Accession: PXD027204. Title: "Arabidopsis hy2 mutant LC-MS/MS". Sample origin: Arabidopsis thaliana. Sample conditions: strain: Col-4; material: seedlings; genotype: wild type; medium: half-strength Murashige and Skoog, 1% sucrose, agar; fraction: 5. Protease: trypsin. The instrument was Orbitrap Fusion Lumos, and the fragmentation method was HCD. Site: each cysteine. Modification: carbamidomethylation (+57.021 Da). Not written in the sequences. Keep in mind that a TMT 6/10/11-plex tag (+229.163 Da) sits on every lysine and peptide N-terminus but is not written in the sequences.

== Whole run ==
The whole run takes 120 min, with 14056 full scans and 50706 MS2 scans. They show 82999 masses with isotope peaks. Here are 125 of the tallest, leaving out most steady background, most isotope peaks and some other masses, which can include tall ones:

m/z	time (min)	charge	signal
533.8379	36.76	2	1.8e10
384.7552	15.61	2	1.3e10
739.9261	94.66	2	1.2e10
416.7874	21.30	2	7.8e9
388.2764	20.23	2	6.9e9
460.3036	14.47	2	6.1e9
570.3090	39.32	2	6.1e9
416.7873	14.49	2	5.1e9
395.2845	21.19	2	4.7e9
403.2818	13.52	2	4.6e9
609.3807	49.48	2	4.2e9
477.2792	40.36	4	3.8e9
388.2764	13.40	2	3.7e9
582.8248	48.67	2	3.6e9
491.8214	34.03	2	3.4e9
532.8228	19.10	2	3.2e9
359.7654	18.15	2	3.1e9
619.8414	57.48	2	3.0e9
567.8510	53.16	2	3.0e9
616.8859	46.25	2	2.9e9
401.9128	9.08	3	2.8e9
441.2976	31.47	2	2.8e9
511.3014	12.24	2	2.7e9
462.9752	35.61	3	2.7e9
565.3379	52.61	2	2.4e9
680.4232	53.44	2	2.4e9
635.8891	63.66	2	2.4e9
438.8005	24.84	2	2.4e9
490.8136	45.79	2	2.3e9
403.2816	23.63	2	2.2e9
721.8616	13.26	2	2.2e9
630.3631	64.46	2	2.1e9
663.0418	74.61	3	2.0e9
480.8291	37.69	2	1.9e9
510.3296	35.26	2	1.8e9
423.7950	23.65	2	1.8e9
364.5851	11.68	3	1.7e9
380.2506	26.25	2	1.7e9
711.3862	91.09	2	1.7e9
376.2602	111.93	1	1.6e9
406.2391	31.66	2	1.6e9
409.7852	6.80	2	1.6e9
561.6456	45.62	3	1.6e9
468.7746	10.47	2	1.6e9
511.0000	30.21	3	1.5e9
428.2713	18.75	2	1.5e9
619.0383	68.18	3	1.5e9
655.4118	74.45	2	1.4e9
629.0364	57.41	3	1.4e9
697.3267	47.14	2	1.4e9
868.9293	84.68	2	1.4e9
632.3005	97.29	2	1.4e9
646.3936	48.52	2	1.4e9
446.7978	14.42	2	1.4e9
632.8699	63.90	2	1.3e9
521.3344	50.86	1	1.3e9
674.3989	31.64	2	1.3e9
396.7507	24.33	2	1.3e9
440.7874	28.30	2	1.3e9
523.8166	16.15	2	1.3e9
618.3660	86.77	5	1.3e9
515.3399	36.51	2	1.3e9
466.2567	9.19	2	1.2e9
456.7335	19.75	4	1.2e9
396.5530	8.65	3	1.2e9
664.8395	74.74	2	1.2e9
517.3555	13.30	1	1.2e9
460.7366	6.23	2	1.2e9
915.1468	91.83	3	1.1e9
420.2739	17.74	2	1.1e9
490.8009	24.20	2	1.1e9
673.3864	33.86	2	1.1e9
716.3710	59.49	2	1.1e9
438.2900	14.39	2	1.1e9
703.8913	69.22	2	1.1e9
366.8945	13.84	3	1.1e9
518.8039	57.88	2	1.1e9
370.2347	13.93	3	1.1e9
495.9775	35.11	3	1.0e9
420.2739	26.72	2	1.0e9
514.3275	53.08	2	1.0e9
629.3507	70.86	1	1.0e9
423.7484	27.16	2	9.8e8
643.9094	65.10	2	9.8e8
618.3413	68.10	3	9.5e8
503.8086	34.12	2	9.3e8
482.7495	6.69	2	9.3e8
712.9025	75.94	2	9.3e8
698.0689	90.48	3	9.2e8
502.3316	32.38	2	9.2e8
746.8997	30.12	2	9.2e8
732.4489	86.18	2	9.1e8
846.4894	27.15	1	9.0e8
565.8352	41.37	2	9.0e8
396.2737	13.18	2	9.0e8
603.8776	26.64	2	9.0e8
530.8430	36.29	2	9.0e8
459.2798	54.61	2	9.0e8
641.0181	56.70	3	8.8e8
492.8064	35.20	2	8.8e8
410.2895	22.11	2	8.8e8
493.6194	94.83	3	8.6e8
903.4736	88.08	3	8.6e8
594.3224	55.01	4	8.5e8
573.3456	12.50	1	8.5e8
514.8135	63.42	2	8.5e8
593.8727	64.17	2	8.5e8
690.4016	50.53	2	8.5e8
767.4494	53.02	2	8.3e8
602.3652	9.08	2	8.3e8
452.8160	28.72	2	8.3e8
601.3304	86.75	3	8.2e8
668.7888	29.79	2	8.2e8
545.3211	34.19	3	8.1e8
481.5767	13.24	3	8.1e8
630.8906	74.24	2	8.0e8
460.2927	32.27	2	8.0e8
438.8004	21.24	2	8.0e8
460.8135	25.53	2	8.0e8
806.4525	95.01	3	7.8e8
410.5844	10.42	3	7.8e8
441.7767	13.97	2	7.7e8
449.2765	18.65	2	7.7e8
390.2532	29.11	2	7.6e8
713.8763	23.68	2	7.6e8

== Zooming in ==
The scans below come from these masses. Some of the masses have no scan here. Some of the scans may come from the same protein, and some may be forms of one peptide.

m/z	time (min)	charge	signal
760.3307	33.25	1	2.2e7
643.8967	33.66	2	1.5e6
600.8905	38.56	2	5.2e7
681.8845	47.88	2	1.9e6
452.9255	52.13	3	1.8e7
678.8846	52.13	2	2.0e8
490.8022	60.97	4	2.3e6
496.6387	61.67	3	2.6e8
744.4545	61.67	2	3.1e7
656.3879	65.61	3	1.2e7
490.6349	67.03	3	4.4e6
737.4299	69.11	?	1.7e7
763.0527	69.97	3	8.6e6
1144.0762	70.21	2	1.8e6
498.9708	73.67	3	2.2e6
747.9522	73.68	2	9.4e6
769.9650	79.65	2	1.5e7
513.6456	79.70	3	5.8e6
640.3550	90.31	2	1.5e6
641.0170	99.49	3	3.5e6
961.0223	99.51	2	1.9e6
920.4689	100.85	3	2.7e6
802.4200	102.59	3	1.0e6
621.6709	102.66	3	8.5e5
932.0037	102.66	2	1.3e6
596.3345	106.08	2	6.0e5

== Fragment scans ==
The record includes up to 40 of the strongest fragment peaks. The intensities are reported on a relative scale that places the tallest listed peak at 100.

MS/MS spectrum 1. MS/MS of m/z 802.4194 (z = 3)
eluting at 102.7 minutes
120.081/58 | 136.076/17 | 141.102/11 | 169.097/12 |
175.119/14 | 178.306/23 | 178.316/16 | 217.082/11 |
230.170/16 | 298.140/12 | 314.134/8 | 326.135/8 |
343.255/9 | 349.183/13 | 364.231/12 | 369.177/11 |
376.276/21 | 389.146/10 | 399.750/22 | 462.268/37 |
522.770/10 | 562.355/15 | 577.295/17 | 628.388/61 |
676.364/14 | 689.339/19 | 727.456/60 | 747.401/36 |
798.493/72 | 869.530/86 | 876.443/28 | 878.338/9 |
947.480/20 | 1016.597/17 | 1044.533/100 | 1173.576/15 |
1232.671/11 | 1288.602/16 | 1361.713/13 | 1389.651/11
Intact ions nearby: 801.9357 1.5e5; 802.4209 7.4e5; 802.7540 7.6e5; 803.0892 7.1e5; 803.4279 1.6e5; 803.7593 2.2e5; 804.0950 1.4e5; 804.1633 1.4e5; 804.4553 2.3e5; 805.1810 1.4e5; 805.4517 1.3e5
First choice: LLGDVAAFTDEPAEAVDLSSR
Estimated probability: 99%
Close rivals: none
Peaks accounted for:
120.081 → F immonium
141.102 → PA-CO internal
169.097 → PA internal
175.119 → y1
217.082 → TD internal
230.170 → tag ion
298.140 → EPA internal
343.255 → b1
349.183 → y3
369.177 → PAEA internal
462.268 → y4
522.770 → y10^2
577.295 → y5
628.388 → b4
676.364 → y6
727.456 → b5
747.401 → y7
798.493 → b6
869.530 → b7
876.443 → y8
947.480 → y9
1016.597 → b8
1044.533 → y10
1173.576 → y11
1232.671 → b10
1288.602 → y12
1361.713 → b11
1389.651 → y13

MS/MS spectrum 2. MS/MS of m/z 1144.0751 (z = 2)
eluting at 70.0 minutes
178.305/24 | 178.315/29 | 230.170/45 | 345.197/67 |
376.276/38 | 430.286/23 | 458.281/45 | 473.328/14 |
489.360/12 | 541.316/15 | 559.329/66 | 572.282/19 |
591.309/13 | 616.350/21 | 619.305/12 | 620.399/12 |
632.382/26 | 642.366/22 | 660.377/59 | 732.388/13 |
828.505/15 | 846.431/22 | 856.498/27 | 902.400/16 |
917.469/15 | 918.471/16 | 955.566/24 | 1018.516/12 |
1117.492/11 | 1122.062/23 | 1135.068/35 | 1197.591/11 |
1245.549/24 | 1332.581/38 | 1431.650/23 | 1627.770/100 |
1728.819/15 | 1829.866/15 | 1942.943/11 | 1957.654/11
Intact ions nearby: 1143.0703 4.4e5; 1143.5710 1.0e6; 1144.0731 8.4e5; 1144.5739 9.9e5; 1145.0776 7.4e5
First choice: DLTTPVVSGASQGSGEYFSR
Estimated probability: 99%
Close rivals: none
Peaks accounted for:
230.170 → tag ion
345.197 → b1
430.286 → a2
458.281 → b2
541.316 → b3-H2O
559.329 → b3
572.282 → y4
632.382 → a4
642.366 → b4-H2O
660.377 → b4
828.505 → a6
856.498 → b6
902.400 → y8
955.566 → b7
1117.492 → y10
1135.068 → precursor-H2O^2
1245.549 → y12
1332.581 → y13
1431.650 → y14
1627.770 → y16
1728.819 → y17
1829.866 → y18
1942.943 → y19

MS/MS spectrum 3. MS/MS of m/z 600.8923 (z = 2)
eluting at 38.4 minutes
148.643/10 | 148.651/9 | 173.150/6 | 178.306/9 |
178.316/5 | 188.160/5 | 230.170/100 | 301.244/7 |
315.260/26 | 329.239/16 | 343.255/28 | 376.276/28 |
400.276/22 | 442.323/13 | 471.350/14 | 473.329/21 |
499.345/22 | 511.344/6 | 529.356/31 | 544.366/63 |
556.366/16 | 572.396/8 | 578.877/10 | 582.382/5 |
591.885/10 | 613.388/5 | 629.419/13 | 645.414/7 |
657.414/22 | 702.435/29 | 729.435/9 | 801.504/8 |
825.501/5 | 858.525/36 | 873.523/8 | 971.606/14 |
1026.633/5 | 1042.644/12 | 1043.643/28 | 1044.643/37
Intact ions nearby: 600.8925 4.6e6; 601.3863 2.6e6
First choice: IGVGTPAK
Estimated probability: 99%
Close rivals: none
Peaks accounted for:
230.170 → tag ion
315.260 → a1
343.255 → b1
376.276 → y1
400.276 → b2
471.350 → a3
499.345 → b3
544.366 → y3
556.366 → b4
591.885 → precursor-H2O^2
629.419 → a5
645.414 → y4
657.414 → b5
702.435 → y5
801.504 → y6
825.501 → b7
858.525 → y7

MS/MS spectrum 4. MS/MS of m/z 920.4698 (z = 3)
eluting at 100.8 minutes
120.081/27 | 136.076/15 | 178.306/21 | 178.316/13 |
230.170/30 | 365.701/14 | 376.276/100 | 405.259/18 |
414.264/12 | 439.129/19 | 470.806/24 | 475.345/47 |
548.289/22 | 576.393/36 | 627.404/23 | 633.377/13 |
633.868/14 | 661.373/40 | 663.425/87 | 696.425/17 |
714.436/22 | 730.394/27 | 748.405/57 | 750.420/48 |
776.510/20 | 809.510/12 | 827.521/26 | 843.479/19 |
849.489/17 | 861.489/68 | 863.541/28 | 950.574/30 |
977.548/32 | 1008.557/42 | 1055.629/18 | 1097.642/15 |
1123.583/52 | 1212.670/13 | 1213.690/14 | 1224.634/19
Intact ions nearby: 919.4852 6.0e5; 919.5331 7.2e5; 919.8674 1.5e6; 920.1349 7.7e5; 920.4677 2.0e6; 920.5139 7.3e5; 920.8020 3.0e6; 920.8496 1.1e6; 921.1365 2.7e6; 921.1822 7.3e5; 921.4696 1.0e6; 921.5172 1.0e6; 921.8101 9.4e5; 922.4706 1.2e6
First choice: GSSSISLFDTCYDFSSLSTVK
Estimated probability: 99%
Close rivals: none
Peaks accounted for:
120.081 → F immonium
136.076 → Y immonium
230.170 → tag ion
376.276 → y1
439.129 → CYD internal
475.345 → y2
548.289 → b4
576.393 → y3
633.377 → a5
661.373 → b5
663.425 → y4
730.394 → b6-H2O
748.405 → b6
776.510 → y5
843.479 → b7-H2O
861.489 → b7
863.541 → y6
950.574 → y7
1008.557 → b8
1097.642 → y8
1123.583 → b9
1212.670 → y9
1224.634 → b10
Likely co-fragmented peptide: AAIAASLLDASAAEANLGAVGTSEK [z=3] - b5 627.404, b6 714.436, y5 750.420, b7 827.521, y6 849.489, y8 977.548, b9 1055.629

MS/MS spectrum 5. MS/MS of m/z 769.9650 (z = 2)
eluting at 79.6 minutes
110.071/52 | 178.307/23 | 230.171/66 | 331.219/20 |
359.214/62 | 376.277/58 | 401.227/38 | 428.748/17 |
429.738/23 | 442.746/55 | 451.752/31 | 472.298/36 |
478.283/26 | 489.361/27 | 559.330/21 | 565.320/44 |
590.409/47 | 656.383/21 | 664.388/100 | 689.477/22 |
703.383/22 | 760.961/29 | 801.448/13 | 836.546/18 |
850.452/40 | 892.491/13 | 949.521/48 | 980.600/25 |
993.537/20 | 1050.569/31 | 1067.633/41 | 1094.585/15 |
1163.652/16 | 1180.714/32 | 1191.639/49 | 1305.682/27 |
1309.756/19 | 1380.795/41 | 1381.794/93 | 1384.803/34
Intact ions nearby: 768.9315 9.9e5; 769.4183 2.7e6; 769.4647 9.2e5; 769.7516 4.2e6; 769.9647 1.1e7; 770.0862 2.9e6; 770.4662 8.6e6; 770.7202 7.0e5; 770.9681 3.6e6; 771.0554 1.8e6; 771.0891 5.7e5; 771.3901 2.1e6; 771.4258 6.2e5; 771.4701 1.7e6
First choice: ELSGSFVTLK
Estimated probability: 99%
Close rivals: none
Peaks accounted for:
230.171 → tag ion
331.219 → a1
359.214 → b1
376.277 → y1
472.298 → b2
489.361 → y2
559.330 → b3
590.409 → y3
689.477 → y4
703.383 → b5
760.961 → precursor-H2O^2
836.546 → y5
850.452 → b6
949.521 → b7
980.600 → y7
1050.569 → b8
1067.633 → y8
1163.652 → b9
1180.714 → y9
Likely co-fragmented peptide: ATYVHTVNPTTSFGAELIR [z=3] - b3 565.320, b4 664.388, b5 801.448, y8 892.491, y9 993.537, y10 1094.585, y11 1191.639, y12 1305.682

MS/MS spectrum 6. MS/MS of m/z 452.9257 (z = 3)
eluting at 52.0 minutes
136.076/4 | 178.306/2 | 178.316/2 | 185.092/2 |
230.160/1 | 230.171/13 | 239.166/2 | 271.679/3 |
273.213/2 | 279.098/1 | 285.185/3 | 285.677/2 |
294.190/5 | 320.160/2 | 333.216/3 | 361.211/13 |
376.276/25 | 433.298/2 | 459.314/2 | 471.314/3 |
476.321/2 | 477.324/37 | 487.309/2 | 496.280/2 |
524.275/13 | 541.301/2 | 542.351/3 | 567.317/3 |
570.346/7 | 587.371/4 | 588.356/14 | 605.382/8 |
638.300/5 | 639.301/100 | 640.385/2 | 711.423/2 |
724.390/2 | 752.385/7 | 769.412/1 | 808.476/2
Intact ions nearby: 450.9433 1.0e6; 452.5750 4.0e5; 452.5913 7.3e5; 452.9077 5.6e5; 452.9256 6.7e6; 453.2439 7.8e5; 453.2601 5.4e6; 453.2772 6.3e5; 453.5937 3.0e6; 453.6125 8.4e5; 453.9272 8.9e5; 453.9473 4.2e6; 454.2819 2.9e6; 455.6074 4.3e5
First choice: MYDIQTK
Estimated probability: 99%
Close rivals: none
Peaks accounted for:
136.076 → Y immonium
230.160 → y2-H2O^2
230.171 → tag ion
239.166 → y2^2
279.098 → YD internal
294.190 → y3-H2O^2
333.216 → a1
361.211 → b1
376.276 → y1
459.314 → y2-H2O
477.324 → y2
496.280 → a2
524.275 → b2
587.371 → y3-H2O
588.356 → y3-NH3
605.382 → y3
639.301 → b3
724.390 → a4
752.385 → b4

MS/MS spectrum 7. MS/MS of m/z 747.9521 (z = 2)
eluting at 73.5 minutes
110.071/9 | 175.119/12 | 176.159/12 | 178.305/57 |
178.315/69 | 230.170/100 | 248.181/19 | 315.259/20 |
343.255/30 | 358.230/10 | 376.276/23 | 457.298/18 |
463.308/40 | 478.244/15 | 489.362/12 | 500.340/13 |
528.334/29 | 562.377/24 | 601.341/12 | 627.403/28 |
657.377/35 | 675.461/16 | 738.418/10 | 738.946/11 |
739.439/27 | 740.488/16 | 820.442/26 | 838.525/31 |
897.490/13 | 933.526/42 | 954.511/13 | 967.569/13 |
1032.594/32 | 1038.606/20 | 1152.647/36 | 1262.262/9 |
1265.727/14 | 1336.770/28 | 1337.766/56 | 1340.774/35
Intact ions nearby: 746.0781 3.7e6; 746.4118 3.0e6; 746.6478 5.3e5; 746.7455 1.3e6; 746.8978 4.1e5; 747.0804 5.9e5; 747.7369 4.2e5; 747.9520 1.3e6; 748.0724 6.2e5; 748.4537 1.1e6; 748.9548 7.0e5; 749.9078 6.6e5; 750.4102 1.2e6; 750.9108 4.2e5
First choice: INAEYLVSK
Estimated probability: 99%
Close rivals: none
Peaks accounted for:
230.170 → tag ion
315.259 → a1
343.255 → b1
376.276 → y1
457.298 → b2
463.308 → y2
500.340 → a3
528.334 → b3
562.377 → y3
657.377 → b4
675.461 → y4
738.946 → precursor-H2O^2
739.439 → precursor-NH3^2
820.442 → b5
838.525 → y5
933.526 → b6
967.569 → y6
1032.594 → b7
1038.606 → y7
1152.647 → y8

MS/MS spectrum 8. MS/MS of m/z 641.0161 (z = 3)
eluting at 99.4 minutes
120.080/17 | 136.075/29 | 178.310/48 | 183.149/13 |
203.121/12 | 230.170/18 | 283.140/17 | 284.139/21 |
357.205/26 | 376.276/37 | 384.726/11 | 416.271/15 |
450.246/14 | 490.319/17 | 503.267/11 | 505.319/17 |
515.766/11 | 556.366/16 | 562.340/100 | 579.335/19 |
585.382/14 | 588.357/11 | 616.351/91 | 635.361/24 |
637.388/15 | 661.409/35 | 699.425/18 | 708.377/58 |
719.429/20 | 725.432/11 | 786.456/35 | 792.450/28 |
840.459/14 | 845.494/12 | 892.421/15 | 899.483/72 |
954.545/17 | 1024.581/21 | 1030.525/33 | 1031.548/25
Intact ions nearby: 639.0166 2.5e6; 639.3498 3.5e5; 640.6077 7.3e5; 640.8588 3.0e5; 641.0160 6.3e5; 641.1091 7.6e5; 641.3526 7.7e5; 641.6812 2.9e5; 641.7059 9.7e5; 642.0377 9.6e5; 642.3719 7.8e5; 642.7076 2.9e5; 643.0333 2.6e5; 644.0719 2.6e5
First choice: ESGIPWMVMVGEK
Estimated probability: 99%
Close rivals: none
Peaks accounted for:
230.170 → tag ion
284.139 → PW internal
376.276 → y1
503.267 → b3
505.319 → y2
562.340 → y3
588.357 → a4
616.351 → b4
661.409 → y4
792.450 → y5
899.483 → b6
1030.525 → b7

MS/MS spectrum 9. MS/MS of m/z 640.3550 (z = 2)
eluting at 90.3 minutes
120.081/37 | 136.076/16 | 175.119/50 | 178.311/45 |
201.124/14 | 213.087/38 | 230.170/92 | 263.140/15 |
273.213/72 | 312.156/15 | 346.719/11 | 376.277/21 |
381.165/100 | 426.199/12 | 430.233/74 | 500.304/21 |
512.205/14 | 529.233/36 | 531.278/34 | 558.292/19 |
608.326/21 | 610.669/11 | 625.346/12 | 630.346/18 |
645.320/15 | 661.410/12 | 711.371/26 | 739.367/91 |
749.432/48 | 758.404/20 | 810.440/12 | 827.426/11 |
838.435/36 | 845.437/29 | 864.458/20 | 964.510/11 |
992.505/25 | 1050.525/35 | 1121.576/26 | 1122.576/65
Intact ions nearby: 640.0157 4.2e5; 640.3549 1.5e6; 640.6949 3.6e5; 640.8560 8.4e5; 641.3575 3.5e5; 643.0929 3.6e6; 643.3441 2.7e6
First choice: WDVQSFIR
Estimated probability: 99%
Close rivals: none
Peaks accounted for:
120.081 → F immonium
175.119 → y1
230.170 → tag ion
531.278 → b2
630.346 → b3
749.432 → y6
758.404 → b4
827.426 → b5-H2O
845.437 → b5
864.458 → y7
964.510 → a6
992.505 → b6

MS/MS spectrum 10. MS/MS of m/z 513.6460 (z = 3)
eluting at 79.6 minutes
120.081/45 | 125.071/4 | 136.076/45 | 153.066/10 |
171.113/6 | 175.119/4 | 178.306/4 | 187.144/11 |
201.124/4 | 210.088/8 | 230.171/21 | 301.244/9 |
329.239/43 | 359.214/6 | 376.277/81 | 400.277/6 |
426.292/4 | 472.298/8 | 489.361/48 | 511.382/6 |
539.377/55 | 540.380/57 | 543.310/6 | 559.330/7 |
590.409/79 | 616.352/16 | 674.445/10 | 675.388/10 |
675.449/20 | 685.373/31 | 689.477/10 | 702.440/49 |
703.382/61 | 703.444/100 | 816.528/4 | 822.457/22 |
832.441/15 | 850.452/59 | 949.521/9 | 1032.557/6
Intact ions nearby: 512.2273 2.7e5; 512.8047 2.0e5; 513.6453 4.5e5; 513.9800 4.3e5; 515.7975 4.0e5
Same neutral mass as scan 5, at another charge and at about the same time. Recurring here: that scan's b3, b5, b6, b7, y1, y2, y3 and y4.
First choice: ELSGSFVTLK
Estimated probability: 99%
Close rivals: none
Peaks accounted for:
120.081 → F immonium
201.124 → LS internal
230.171 → tag ion
359.214 → b1
376.277 → y1
472.298 → b2
489.361 → y2
559.330 → b3
590.409 → y3
616.352 → b4
675.388 → a5
685.373 → b5-H2O
689.477 → y4
703.382 → b5
822.457 → a6
832.441 → b6-H2O
850.452 → b6
949.521 → b7
1032.557 → b8-H2O

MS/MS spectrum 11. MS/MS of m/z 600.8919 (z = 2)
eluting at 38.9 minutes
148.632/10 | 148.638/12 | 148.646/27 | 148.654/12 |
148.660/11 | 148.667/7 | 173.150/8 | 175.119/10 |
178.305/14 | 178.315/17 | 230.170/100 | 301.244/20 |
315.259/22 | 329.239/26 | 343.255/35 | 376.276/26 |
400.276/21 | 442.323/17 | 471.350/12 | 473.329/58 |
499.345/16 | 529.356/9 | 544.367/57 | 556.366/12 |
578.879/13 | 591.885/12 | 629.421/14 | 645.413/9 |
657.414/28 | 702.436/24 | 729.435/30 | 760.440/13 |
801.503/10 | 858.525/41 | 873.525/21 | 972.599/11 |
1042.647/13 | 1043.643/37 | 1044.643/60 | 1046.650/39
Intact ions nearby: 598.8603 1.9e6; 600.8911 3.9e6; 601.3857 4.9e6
Same precursor as scan 3. Shared peaks include scan 3's b4, b5, y1, y3, y4, y5, y6 and y7.
First choice: IGVGTPAK
Estimated probability: 99%
Close rivals: none
Peaks accounted for:
230.170 → tag ion
315.259 → a1
343.255 → b1
376.276 → y1
400.276 → b2
471.350 → a3
499.345 → b3
544.367 → y3
556.366 → b4
591.885 → precursor-H2O^2
629.421 → a5
645.413 → y4
657.414 → b5
702.436 → y5
801.503 → y6
858.525 → y7

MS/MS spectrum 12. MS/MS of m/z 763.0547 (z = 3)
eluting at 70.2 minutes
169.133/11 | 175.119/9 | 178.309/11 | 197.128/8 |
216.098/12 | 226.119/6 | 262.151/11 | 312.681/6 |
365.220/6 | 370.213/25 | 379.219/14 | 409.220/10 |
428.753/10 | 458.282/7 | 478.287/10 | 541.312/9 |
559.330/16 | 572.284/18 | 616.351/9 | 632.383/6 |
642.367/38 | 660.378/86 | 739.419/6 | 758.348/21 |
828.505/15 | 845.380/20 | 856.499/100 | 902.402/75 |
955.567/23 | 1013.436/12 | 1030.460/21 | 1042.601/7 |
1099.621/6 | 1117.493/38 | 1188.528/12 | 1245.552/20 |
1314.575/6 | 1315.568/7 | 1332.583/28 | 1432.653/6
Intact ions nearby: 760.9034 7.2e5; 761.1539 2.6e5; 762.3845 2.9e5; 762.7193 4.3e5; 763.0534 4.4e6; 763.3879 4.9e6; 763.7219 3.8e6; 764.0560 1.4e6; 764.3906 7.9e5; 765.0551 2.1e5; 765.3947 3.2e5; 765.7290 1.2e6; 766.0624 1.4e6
Same neutral mass as scan 2, in a different charge state and at about the same time. Recurring here: scan 2's b4, b6, b7, y4, y8, y10, y12 and y13.
First choice: DLTTPVVSGASQGSGEYFSR
Estimated probability: 99%
Close rivals: none
Peaks accounted for:
169.133 → PV-CO internal
175.119 → y1
197.128 → PV internal
216.098 → SQ internal
262.151 → y2
409.220 → y3
458.282 → b2
559.330 → b3
572.284 → y4
632.383 → a4
642.367 → b4-H2O
660.378 → b4
739.419 → b5-H2O
758.348 → y6
828.505 → a6
845.380 → y7
856.499 → b6
902.402 → y8
955.567 → b7
1013.436 → y9-NH3
1030.460 → y9
1042.601 → b8
1099.621 → b9
1117.493 → y10
1188.528 → y11
1245.552 → y12
1314.575 → y13-H2O
1315.568 → y13-NH3
1332.583 → y13

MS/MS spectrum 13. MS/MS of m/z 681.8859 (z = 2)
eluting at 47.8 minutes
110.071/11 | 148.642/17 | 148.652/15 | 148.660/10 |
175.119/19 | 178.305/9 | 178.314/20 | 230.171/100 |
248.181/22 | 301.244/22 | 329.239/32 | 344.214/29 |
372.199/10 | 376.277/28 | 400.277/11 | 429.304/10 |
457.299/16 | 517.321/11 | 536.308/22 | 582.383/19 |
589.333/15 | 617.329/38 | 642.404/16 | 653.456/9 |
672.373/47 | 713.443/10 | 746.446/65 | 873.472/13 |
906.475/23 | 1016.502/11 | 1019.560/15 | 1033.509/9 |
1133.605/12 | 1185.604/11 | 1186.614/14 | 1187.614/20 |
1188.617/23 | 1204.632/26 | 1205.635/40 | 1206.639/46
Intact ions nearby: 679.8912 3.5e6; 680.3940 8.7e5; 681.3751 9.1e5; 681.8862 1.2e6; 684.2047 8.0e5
First choice: NLCPICK
Estimated probability: 99%
Close rivals: none
Peaks accounted for:
230.171 → tag ion
344.214 → b1
376.277 → y1
429.304 → a2
457.299 → b2
536.308 → y2
589.333 → a3
617.329 → b3
746.446 → y4
906.475 → y5
1019.560 → y6

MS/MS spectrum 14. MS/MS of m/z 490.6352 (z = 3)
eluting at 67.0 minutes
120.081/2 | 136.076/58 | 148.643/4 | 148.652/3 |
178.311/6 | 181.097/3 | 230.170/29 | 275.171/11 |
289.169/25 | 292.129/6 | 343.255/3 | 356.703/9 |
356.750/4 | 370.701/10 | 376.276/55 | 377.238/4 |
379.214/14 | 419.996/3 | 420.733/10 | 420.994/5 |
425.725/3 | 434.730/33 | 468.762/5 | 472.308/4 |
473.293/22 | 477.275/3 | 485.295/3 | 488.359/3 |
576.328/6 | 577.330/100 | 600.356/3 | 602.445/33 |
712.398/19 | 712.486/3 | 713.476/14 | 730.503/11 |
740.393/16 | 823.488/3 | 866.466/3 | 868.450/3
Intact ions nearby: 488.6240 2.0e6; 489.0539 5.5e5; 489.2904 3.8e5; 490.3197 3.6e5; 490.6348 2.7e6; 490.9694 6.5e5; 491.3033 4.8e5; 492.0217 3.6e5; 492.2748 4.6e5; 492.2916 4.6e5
First choice: LD[-18.0106]HYQILK
Estimated probability: 90%
Close rivals: none
Peaks accounted for:
136.076 → Y immonium
230.170 → tag ion
289.169 → b3^2
292.129 → YQ internal
343.255 → b1
370.701 → b4^2
376.276 → y1
425.725 → b5-H2O^2
434.730 → b5^2
577.330 → b3
602.445 → y3
712.398 → a4
713.476 → y4-NH3
730.503 → y4
740.393 → b4
868.450 → b5

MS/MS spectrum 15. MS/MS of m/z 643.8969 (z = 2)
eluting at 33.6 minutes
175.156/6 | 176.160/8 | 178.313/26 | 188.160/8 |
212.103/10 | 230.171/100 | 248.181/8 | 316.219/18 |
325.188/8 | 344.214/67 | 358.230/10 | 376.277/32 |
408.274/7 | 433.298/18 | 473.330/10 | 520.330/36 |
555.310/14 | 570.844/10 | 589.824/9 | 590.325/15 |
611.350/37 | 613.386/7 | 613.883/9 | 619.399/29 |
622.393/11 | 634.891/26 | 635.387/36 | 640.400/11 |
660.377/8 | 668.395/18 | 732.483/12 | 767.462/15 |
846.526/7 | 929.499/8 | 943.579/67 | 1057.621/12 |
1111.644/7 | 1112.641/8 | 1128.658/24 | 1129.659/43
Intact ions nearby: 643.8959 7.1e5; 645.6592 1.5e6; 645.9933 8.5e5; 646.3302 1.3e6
First choice: NPNIVSGK
Estimated probability: 99%
Close rivals: none
Peaks accounted for:
212.103 → PN internal
230.171 → tag ion
316.219 → a1
325.188 → PNI internal
344.214 → b1
358.230 → y5-NH3^2
376.277 → y1
433.298 → y2
520.330 → y3
555.310 → b3
619.399 → y4
634.891 → precursor-H2O^2
635.387 → precursor-NH3^2
640.400 → a4
668.395 → b4
732.483 → y5
767.462 → b5
846.526 → y6
943.579 → y7

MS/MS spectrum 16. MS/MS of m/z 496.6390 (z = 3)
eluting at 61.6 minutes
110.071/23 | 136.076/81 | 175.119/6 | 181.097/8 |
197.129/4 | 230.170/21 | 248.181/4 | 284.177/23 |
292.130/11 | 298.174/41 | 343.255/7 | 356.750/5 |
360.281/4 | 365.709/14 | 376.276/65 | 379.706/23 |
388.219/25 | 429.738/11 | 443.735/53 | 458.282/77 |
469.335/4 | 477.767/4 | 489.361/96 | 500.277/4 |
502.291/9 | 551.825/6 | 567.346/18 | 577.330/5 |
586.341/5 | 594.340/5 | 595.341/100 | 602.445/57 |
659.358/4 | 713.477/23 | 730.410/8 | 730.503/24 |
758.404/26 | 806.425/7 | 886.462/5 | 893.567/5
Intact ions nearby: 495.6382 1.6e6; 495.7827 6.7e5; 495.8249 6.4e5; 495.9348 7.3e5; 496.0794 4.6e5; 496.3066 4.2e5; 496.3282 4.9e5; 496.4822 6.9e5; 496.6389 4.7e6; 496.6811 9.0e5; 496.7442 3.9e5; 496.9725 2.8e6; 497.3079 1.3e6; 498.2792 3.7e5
Against scan 14, the neutral mass is about 18.01 Da heavier. Recurring here: scan 14's b1, y1, y3 and y4. Moved by the same mass, divided by the ion's charge: scan 14's b3 to 595.341, b3^2 to 298.174, b4 to 758.404, b4^2 to 379.706, b5 to 886.462.
First choice: LDHYQILK
Estimated probability: 99%
Close rivals: none
Peaks accounted for:
110.071 → H immonium
136.076 → Y immonium
230.170 → tag ion
292.130 → YQ internal
298.174 → b3^2
343.255 → b1
376.276 → y1
379.706 → b4^2
443.735 → b5^2
458.282 → b2
489.361 → y2
500.277 → b6^2
567.346 → a3
577.330 → b3-H2O
595.341 → b3
602.445 → y3
713.477 → y4-NH3
730.410 → a4
730.503 → y4
758.404 → b4
886.462 → b5
893.567 → y5

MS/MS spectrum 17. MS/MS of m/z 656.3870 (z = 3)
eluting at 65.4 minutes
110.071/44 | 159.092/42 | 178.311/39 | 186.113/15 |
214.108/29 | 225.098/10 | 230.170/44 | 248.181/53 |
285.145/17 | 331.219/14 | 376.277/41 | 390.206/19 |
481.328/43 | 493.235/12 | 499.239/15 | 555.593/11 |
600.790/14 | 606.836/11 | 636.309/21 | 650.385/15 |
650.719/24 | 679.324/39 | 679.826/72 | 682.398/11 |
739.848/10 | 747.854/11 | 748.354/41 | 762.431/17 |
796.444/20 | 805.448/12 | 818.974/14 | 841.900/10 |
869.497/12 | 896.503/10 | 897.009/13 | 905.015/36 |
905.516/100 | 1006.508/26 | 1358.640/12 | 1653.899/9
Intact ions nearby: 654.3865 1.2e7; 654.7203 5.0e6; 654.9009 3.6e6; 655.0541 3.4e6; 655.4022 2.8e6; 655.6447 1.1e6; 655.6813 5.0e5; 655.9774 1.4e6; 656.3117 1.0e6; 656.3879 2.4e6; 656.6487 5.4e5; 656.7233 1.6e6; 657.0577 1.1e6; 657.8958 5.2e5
First choice: TICSSIDKLDK
Estimated probability: 99%
Close rivals: none
Peaks accounted for:
230.170 → tag ion
331.219 → b1
376.277 → y1
481.328 → y4^2
650.385 → precursor-H2O^3
650.719 → precursor-NH3^3
762.431 → y9^2
796.444 → b10^2
818.974 → y10^2
1006.508 → b7

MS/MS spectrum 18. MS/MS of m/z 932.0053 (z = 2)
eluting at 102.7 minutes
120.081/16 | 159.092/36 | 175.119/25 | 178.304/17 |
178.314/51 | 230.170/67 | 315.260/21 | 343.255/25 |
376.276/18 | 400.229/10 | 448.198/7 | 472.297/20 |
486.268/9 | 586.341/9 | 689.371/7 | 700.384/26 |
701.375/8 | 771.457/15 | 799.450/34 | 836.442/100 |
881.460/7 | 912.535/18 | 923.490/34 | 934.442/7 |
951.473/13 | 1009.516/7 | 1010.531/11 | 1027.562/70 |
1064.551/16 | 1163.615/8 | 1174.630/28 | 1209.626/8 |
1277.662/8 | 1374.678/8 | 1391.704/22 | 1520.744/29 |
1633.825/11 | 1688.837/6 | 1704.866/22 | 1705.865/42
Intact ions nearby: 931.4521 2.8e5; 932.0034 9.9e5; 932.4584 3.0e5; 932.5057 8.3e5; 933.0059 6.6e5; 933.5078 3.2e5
First choice: LENNVIDFWNITR
Estimated probability: 99%
Close rivals: none
Peaks accounted for:
120.081 → F immonium
159.092 → W immonium
175.119 → y1
230.170 → tag ion
315.260 → a1
343.255 → b1
448.198 → FWN internal
472.297 → b2
486.268 → y4-NH3
586.341 → b3
689.371 → y5
700.384 → b4
771.457 → a5
799.450 → b5
836.442 → y6
912.535 → b6
923.490 → precursor-NH3^2
934.442 → y7-NH3
951.473 → y7
1010.531 → b7-NH3
1027.562 → b7
1064.551 → y8
1163.615 → y9
1174.630 → b8
1277.662 → y10
1374.678 → y11-NH3
1391.704 → y11
1520.744 → y12

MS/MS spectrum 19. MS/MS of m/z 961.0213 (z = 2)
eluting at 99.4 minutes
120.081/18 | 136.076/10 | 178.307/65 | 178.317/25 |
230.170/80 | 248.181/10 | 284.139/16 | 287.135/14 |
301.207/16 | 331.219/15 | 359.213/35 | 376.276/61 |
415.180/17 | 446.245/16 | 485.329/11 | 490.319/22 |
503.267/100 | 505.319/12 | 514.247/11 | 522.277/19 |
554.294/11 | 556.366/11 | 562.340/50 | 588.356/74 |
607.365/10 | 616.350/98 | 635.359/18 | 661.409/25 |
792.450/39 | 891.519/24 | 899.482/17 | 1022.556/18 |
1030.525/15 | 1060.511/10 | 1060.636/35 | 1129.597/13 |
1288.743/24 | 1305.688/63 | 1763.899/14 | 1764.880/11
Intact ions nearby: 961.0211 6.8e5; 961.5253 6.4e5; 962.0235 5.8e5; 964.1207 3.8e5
The same neutral mass as scan 8, at another charge and at about the same time. Shared peaks include that scan's b4, b6, b7, y1, y2, y3, y4 and y5.
First choice: ESGIPWMVMVGEK
Estimated probability: 99%
Close rivals: none
Peaks accounted for:
230.170 → tag ion
284.139 → PW internal
331.219 → a1
359.213 → b1
376.276 → y1
415.180 → PWM internal
446.245 → b2
503.267 → b3
505.319 → y2
514.247 → PWMV internal
562.340 → y3
588.356 → a4
616.350 → b4
661.409 → y4
792.450 → y5
891.519 → y6
899.482 → b6
1022.556 → y7
1030.525 → b7
1129.597 → b8
1305.688 → y9

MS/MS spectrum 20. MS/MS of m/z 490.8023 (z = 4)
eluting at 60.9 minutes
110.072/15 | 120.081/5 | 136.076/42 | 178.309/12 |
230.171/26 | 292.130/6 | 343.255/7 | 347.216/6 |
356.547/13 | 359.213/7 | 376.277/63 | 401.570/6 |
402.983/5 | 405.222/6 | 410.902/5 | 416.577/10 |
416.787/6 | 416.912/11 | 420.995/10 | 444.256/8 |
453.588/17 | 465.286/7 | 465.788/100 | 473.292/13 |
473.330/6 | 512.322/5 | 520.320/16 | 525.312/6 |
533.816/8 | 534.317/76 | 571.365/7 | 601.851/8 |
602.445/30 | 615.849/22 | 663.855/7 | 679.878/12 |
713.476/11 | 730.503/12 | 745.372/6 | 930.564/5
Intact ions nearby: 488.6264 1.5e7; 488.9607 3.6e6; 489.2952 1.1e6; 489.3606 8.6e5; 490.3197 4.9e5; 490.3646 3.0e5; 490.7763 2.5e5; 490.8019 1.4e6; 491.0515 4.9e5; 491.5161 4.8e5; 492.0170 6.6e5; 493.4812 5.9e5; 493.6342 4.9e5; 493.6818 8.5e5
Compared with scan 16, the neutral mass is about 472.28 Da heavier. The peaks in common include that scan's y1, y3 and y4. Moved by the same mass, divided by the ion's charge: that scan's b2 to 930.564 (b4 here), b3^2 to 534.317 (b5^2 here), b4^2 to 615.849 (b6^2 here), b5^2 to 679.878 (b7^2 here).
First choice: N[+0.9840]KLDHYQILK
Estimated probability: 95%
Close rivals: none
Peaks accounted for:
110.072 → H immonium
136.076 → Y immonium
230.171 → tag ion
292.130 → YQ internal
356.547 → b5^3
376.277 → y1
410.902 → b6^3
453.588 → b7^3
465.788 → b4^2
525.312 → b5-H2O^2
534.317 → b5^2
602.445 → y3
615.849 → b6^2
679.878 → b7^2
713.476 → y4-NH3
730.503 → y4
930.564 → b4

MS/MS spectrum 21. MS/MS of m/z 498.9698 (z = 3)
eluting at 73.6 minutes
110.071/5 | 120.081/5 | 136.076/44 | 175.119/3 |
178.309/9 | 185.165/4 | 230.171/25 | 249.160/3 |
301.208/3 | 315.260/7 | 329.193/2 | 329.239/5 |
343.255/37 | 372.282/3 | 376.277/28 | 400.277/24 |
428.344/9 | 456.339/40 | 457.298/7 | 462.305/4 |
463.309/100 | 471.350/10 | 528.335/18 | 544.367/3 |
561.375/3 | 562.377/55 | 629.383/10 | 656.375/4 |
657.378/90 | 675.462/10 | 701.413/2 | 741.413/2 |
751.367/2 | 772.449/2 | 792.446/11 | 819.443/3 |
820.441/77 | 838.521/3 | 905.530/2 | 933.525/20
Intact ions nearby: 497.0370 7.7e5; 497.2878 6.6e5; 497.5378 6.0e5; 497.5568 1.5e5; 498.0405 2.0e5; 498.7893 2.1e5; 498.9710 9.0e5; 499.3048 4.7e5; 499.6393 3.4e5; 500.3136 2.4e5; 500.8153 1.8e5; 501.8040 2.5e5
The same neutral mass as scan 7, in a different charge state and at about the same time. The peaks in common include that scan's b4, b5, b6, y1, y2, y3, y4 and y5.
First choice: INAEYLVSK
Estimated probability: 99%
Close rivals: none
Peaks accounted for:
136.076 → Y immonium
230.171 → tag ion
315.260 → a1
343.255 → b1
376.277 → y1
457.298 → b2
463.309 → y2
528.335 → b3
544.367 → y3-H2O
562.377 → y3
629.383 → a4
657.378 → b4
675.462 → y4
792.446 → a5
820.441 → b5
838.521 → y5
905.530 → a6
933.525 → b6

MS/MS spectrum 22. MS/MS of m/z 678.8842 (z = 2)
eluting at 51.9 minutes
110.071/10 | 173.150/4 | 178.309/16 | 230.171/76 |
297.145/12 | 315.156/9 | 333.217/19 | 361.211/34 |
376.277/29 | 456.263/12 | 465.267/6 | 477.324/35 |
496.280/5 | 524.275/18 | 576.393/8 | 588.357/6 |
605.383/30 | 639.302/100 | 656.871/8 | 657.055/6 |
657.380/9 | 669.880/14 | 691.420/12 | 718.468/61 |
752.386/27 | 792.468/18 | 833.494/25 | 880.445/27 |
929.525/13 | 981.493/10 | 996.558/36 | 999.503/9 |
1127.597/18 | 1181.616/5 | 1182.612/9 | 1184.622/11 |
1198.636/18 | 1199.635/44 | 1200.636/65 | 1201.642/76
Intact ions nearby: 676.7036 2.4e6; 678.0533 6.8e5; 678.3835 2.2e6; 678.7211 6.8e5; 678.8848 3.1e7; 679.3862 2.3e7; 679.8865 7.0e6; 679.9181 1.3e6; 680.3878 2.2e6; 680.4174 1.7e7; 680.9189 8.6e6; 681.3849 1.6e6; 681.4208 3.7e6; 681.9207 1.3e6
The same neutral mass as scan 6, in a different charge state and at about the same time. The peaks in common include scan 6's b1, b2, b3, b4, y1, y2 and y3.
First choice: MYDIQTK
Estimated probability: 99%
Close rivals: none
Peaks accounted for:
230.171 → tag ion
333.217 → a1
361.211 → b1
376.277 → y1
477.324 → y2
496.280 → a2
524.275 → b2
588.357 → y3-NH3
605.383 → y3
639.302 → b3
669.880 → precursor-H2O^2
718.468 → y4
752.386 → b4
833.494 → y5
880.445 → b5
981.493 → b6
996.558 → y6

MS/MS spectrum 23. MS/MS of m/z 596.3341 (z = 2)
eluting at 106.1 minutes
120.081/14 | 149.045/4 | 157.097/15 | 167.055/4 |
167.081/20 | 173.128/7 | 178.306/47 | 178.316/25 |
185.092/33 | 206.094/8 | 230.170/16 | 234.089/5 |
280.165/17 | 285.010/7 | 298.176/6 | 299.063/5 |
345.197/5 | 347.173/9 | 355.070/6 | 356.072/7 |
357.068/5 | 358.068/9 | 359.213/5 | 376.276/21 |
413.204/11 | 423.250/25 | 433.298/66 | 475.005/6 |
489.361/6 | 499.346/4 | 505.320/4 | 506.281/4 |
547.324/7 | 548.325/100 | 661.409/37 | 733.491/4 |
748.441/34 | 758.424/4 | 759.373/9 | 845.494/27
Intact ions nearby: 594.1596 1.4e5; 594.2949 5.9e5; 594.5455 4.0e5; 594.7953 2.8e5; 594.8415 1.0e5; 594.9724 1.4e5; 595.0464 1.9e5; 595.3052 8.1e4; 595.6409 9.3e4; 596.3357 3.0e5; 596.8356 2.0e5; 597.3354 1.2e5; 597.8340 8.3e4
First choice: no confident match

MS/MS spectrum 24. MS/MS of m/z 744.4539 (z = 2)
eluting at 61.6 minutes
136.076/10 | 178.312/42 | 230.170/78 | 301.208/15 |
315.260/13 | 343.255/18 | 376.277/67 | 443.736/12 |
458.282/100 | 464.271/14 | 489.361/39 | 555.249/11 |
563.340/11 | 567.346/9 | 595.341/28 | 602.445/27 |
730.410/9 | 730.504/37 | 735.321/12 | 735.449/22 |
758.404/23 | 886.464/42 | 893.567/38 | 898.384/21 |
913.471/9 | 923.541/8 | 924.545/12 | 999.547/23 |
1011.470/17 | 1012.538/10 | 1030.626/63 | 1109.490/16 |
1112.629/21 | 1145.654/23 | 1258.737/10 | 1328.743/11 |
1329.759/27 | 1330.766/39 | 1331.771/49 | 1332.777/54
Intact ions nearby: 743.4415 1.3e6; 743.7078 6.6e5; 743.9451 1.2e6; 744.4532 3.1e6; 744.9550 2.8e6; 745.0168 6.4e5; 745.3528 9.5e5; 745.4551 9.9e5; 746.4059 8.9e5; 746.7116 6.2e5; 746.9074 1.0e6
Same neutral mass as scan 16, in a different charge state and at about the same time. The peaks in common include scan 16's b4, b5, b5^2, y1, y2, y3, y4 and y5.
First choice: LDHYQILK
Estimated probability: 99%
Close rivals: none
Peaks accounted for:
136.076 → Y immonium
230.170 → tag ion
315.260 → a1
343.255 → b1
376.277 → y1
443.736 → b5^2
458.282 → b2
489.361 → y2
567.346 → a3
595.341 → b3
602.445 → y3
730.410 → a4
730.504 → y4
735.449 → precursor-H2O^2
758.404 → b4
886.464 → b5
893.567 → y5
999.547 → b6
1030.626 → y6
1112.629 → b7
1145.654 → y7

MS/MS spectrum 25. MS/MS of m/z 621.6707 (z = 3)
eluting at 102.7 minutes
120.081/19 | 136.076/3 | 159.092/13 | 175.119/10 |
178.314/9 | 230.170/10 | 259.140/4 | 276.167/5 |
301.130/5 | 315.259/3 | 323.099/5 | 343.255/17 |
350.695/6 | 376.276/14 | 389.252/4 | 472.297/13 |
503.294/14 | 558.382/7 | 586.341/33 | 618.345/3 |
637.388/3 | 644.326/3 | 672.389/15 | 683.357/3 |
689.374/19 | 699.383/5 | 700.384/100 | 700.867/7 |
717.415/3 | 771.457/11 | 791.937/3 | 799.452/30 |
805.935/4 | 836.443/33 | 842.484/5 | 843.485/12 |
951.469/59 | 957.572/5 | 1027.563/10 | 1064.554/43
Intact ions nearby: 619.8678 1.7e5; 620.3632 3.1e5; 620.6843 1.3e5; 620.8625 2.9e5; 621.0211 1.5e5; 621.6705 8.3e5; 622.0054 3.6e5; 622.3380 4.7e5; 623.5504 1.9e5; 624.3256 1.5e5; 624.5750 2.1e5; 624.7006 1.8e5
The same neutral mass as scan 18, in a different charge state and at about the same time. Recurring here: that scan's b4, b5, b7, y1, y5, y6, y7 and y8.
First choice: LENNVIDFWNITR
Estimated probability: 99%
Close rivals: none
Peaks accounted for:
120.081 → F immonium
159.092 → W immonium
175.119 → y1
230.170 → tag ion
259.140 → y2-NH3
276.167 → y2
301.130 → WN internal
315.259 → a1
343.255 → b1
389.252 → y3
472.297 → b2
503.294 → y4
586.341 → b3
672.389 → a4
683.357 → b4-NH3
689.374 → y5
700.384 → b4
771.457 → a5
799.452 → b5
836.443 → y6
951.469 → y7
1027.563 → b7
1064.554 → y8

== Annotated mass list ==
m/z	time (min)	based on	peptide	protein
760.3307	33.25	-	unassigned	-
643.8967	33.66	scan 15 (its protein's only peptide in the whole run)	NPNIVSGK	hypothetical protein (A0A7G2EB77) (rests on one peptide)
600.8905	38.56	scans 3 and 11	IGVGTPAK	ASPG1
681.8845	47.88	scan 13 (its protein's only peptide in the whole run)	NLCPICK	RHG1A (or a close relative) (rests on one peptide)
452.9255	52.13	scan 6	MYDIQTK	RPL23AA (or a close relative)
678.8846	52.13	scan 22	MYDIQTK	RPL23AA (or a close relative)
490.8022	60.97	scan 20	N[+0.9840]KLDHYQILK	RPL23AA (or a close relative)
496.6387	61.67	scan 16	LDHYQILK	RPL23AA (or a close relative)
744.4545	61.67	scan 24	LDHYQILK	RPL23AA (or a close relative)
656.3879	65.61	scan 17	TICSSIDKLDK	At3g02760
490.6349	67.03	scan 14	LD[-18.0106]HYQILK	RPL23AA (or a close relative)
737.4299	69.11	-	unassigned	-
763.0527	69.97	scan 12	DLTTPVVSGASQGSGEYFSR	ASPG1
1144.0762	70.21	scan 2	DLTTPVVSGASQGSGEYFSR	ASPG1
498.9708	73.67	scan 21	INAEYLVSK	At3g02760
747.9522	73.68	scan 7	INAEYLVSK	At3g02760
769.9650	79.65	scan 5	ELSGSFVTLK	At3g02760
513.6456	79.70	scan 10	ELSGSFVTLK	At3g02760
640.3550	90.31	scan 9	WDVQSFIR	SAC9
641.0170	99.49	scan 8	ESGIPWMVMVGEK	At3g02760
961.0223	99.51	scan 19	ESGIPWMVMVGEK	At3g02760
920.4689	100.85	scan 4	GSSSISLFDTCYDFSSLSTVK	ASPG1
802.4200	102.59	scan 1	LLGDVAAFTDEPAEAVDLSSR	SAC9
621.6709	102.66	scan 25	LENNVIDFWNITR	SAC9
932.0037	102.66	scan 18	LENNVIDFWNITR	SAC9
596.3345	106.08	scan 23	unassigned	-

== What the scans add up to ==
- Scans 1, 9, 18 and 25: 3 peptides of Probable phosphoinositide phosphatase SAC9 (SAC9, Q7XZU0). These scans cover residues 1060-1072, 1332-1339 and 1576-1596 of its 1630 residues.
- Scans 2, 3, 4, 11 and 12: 3 peptides of Protein ASPARTIC PROTEASE IN GUARD CELL 1 (ASPG1, Q9LS40). These scans cover residues 146-173 and 409-429 of its 500 residues.
- Scans 5, 7, 8, 10, 17, 19 and 21: 4 peptides of Histidine--tRNA ligase, cytoplasmic (At3g02760, F4IYF8). These scans cover residues 621-631, 815-823 and 834-856 of its 883 residues.
- Scans 6, 14, 16, 20, 22 and 24: 3 peptides of Large ribosomal subunit protein uL23z (RPL23AA, Q8LD46). These scans cover residues 67-76 and 114-120 of its 154 residues. Each could also come from a close relative.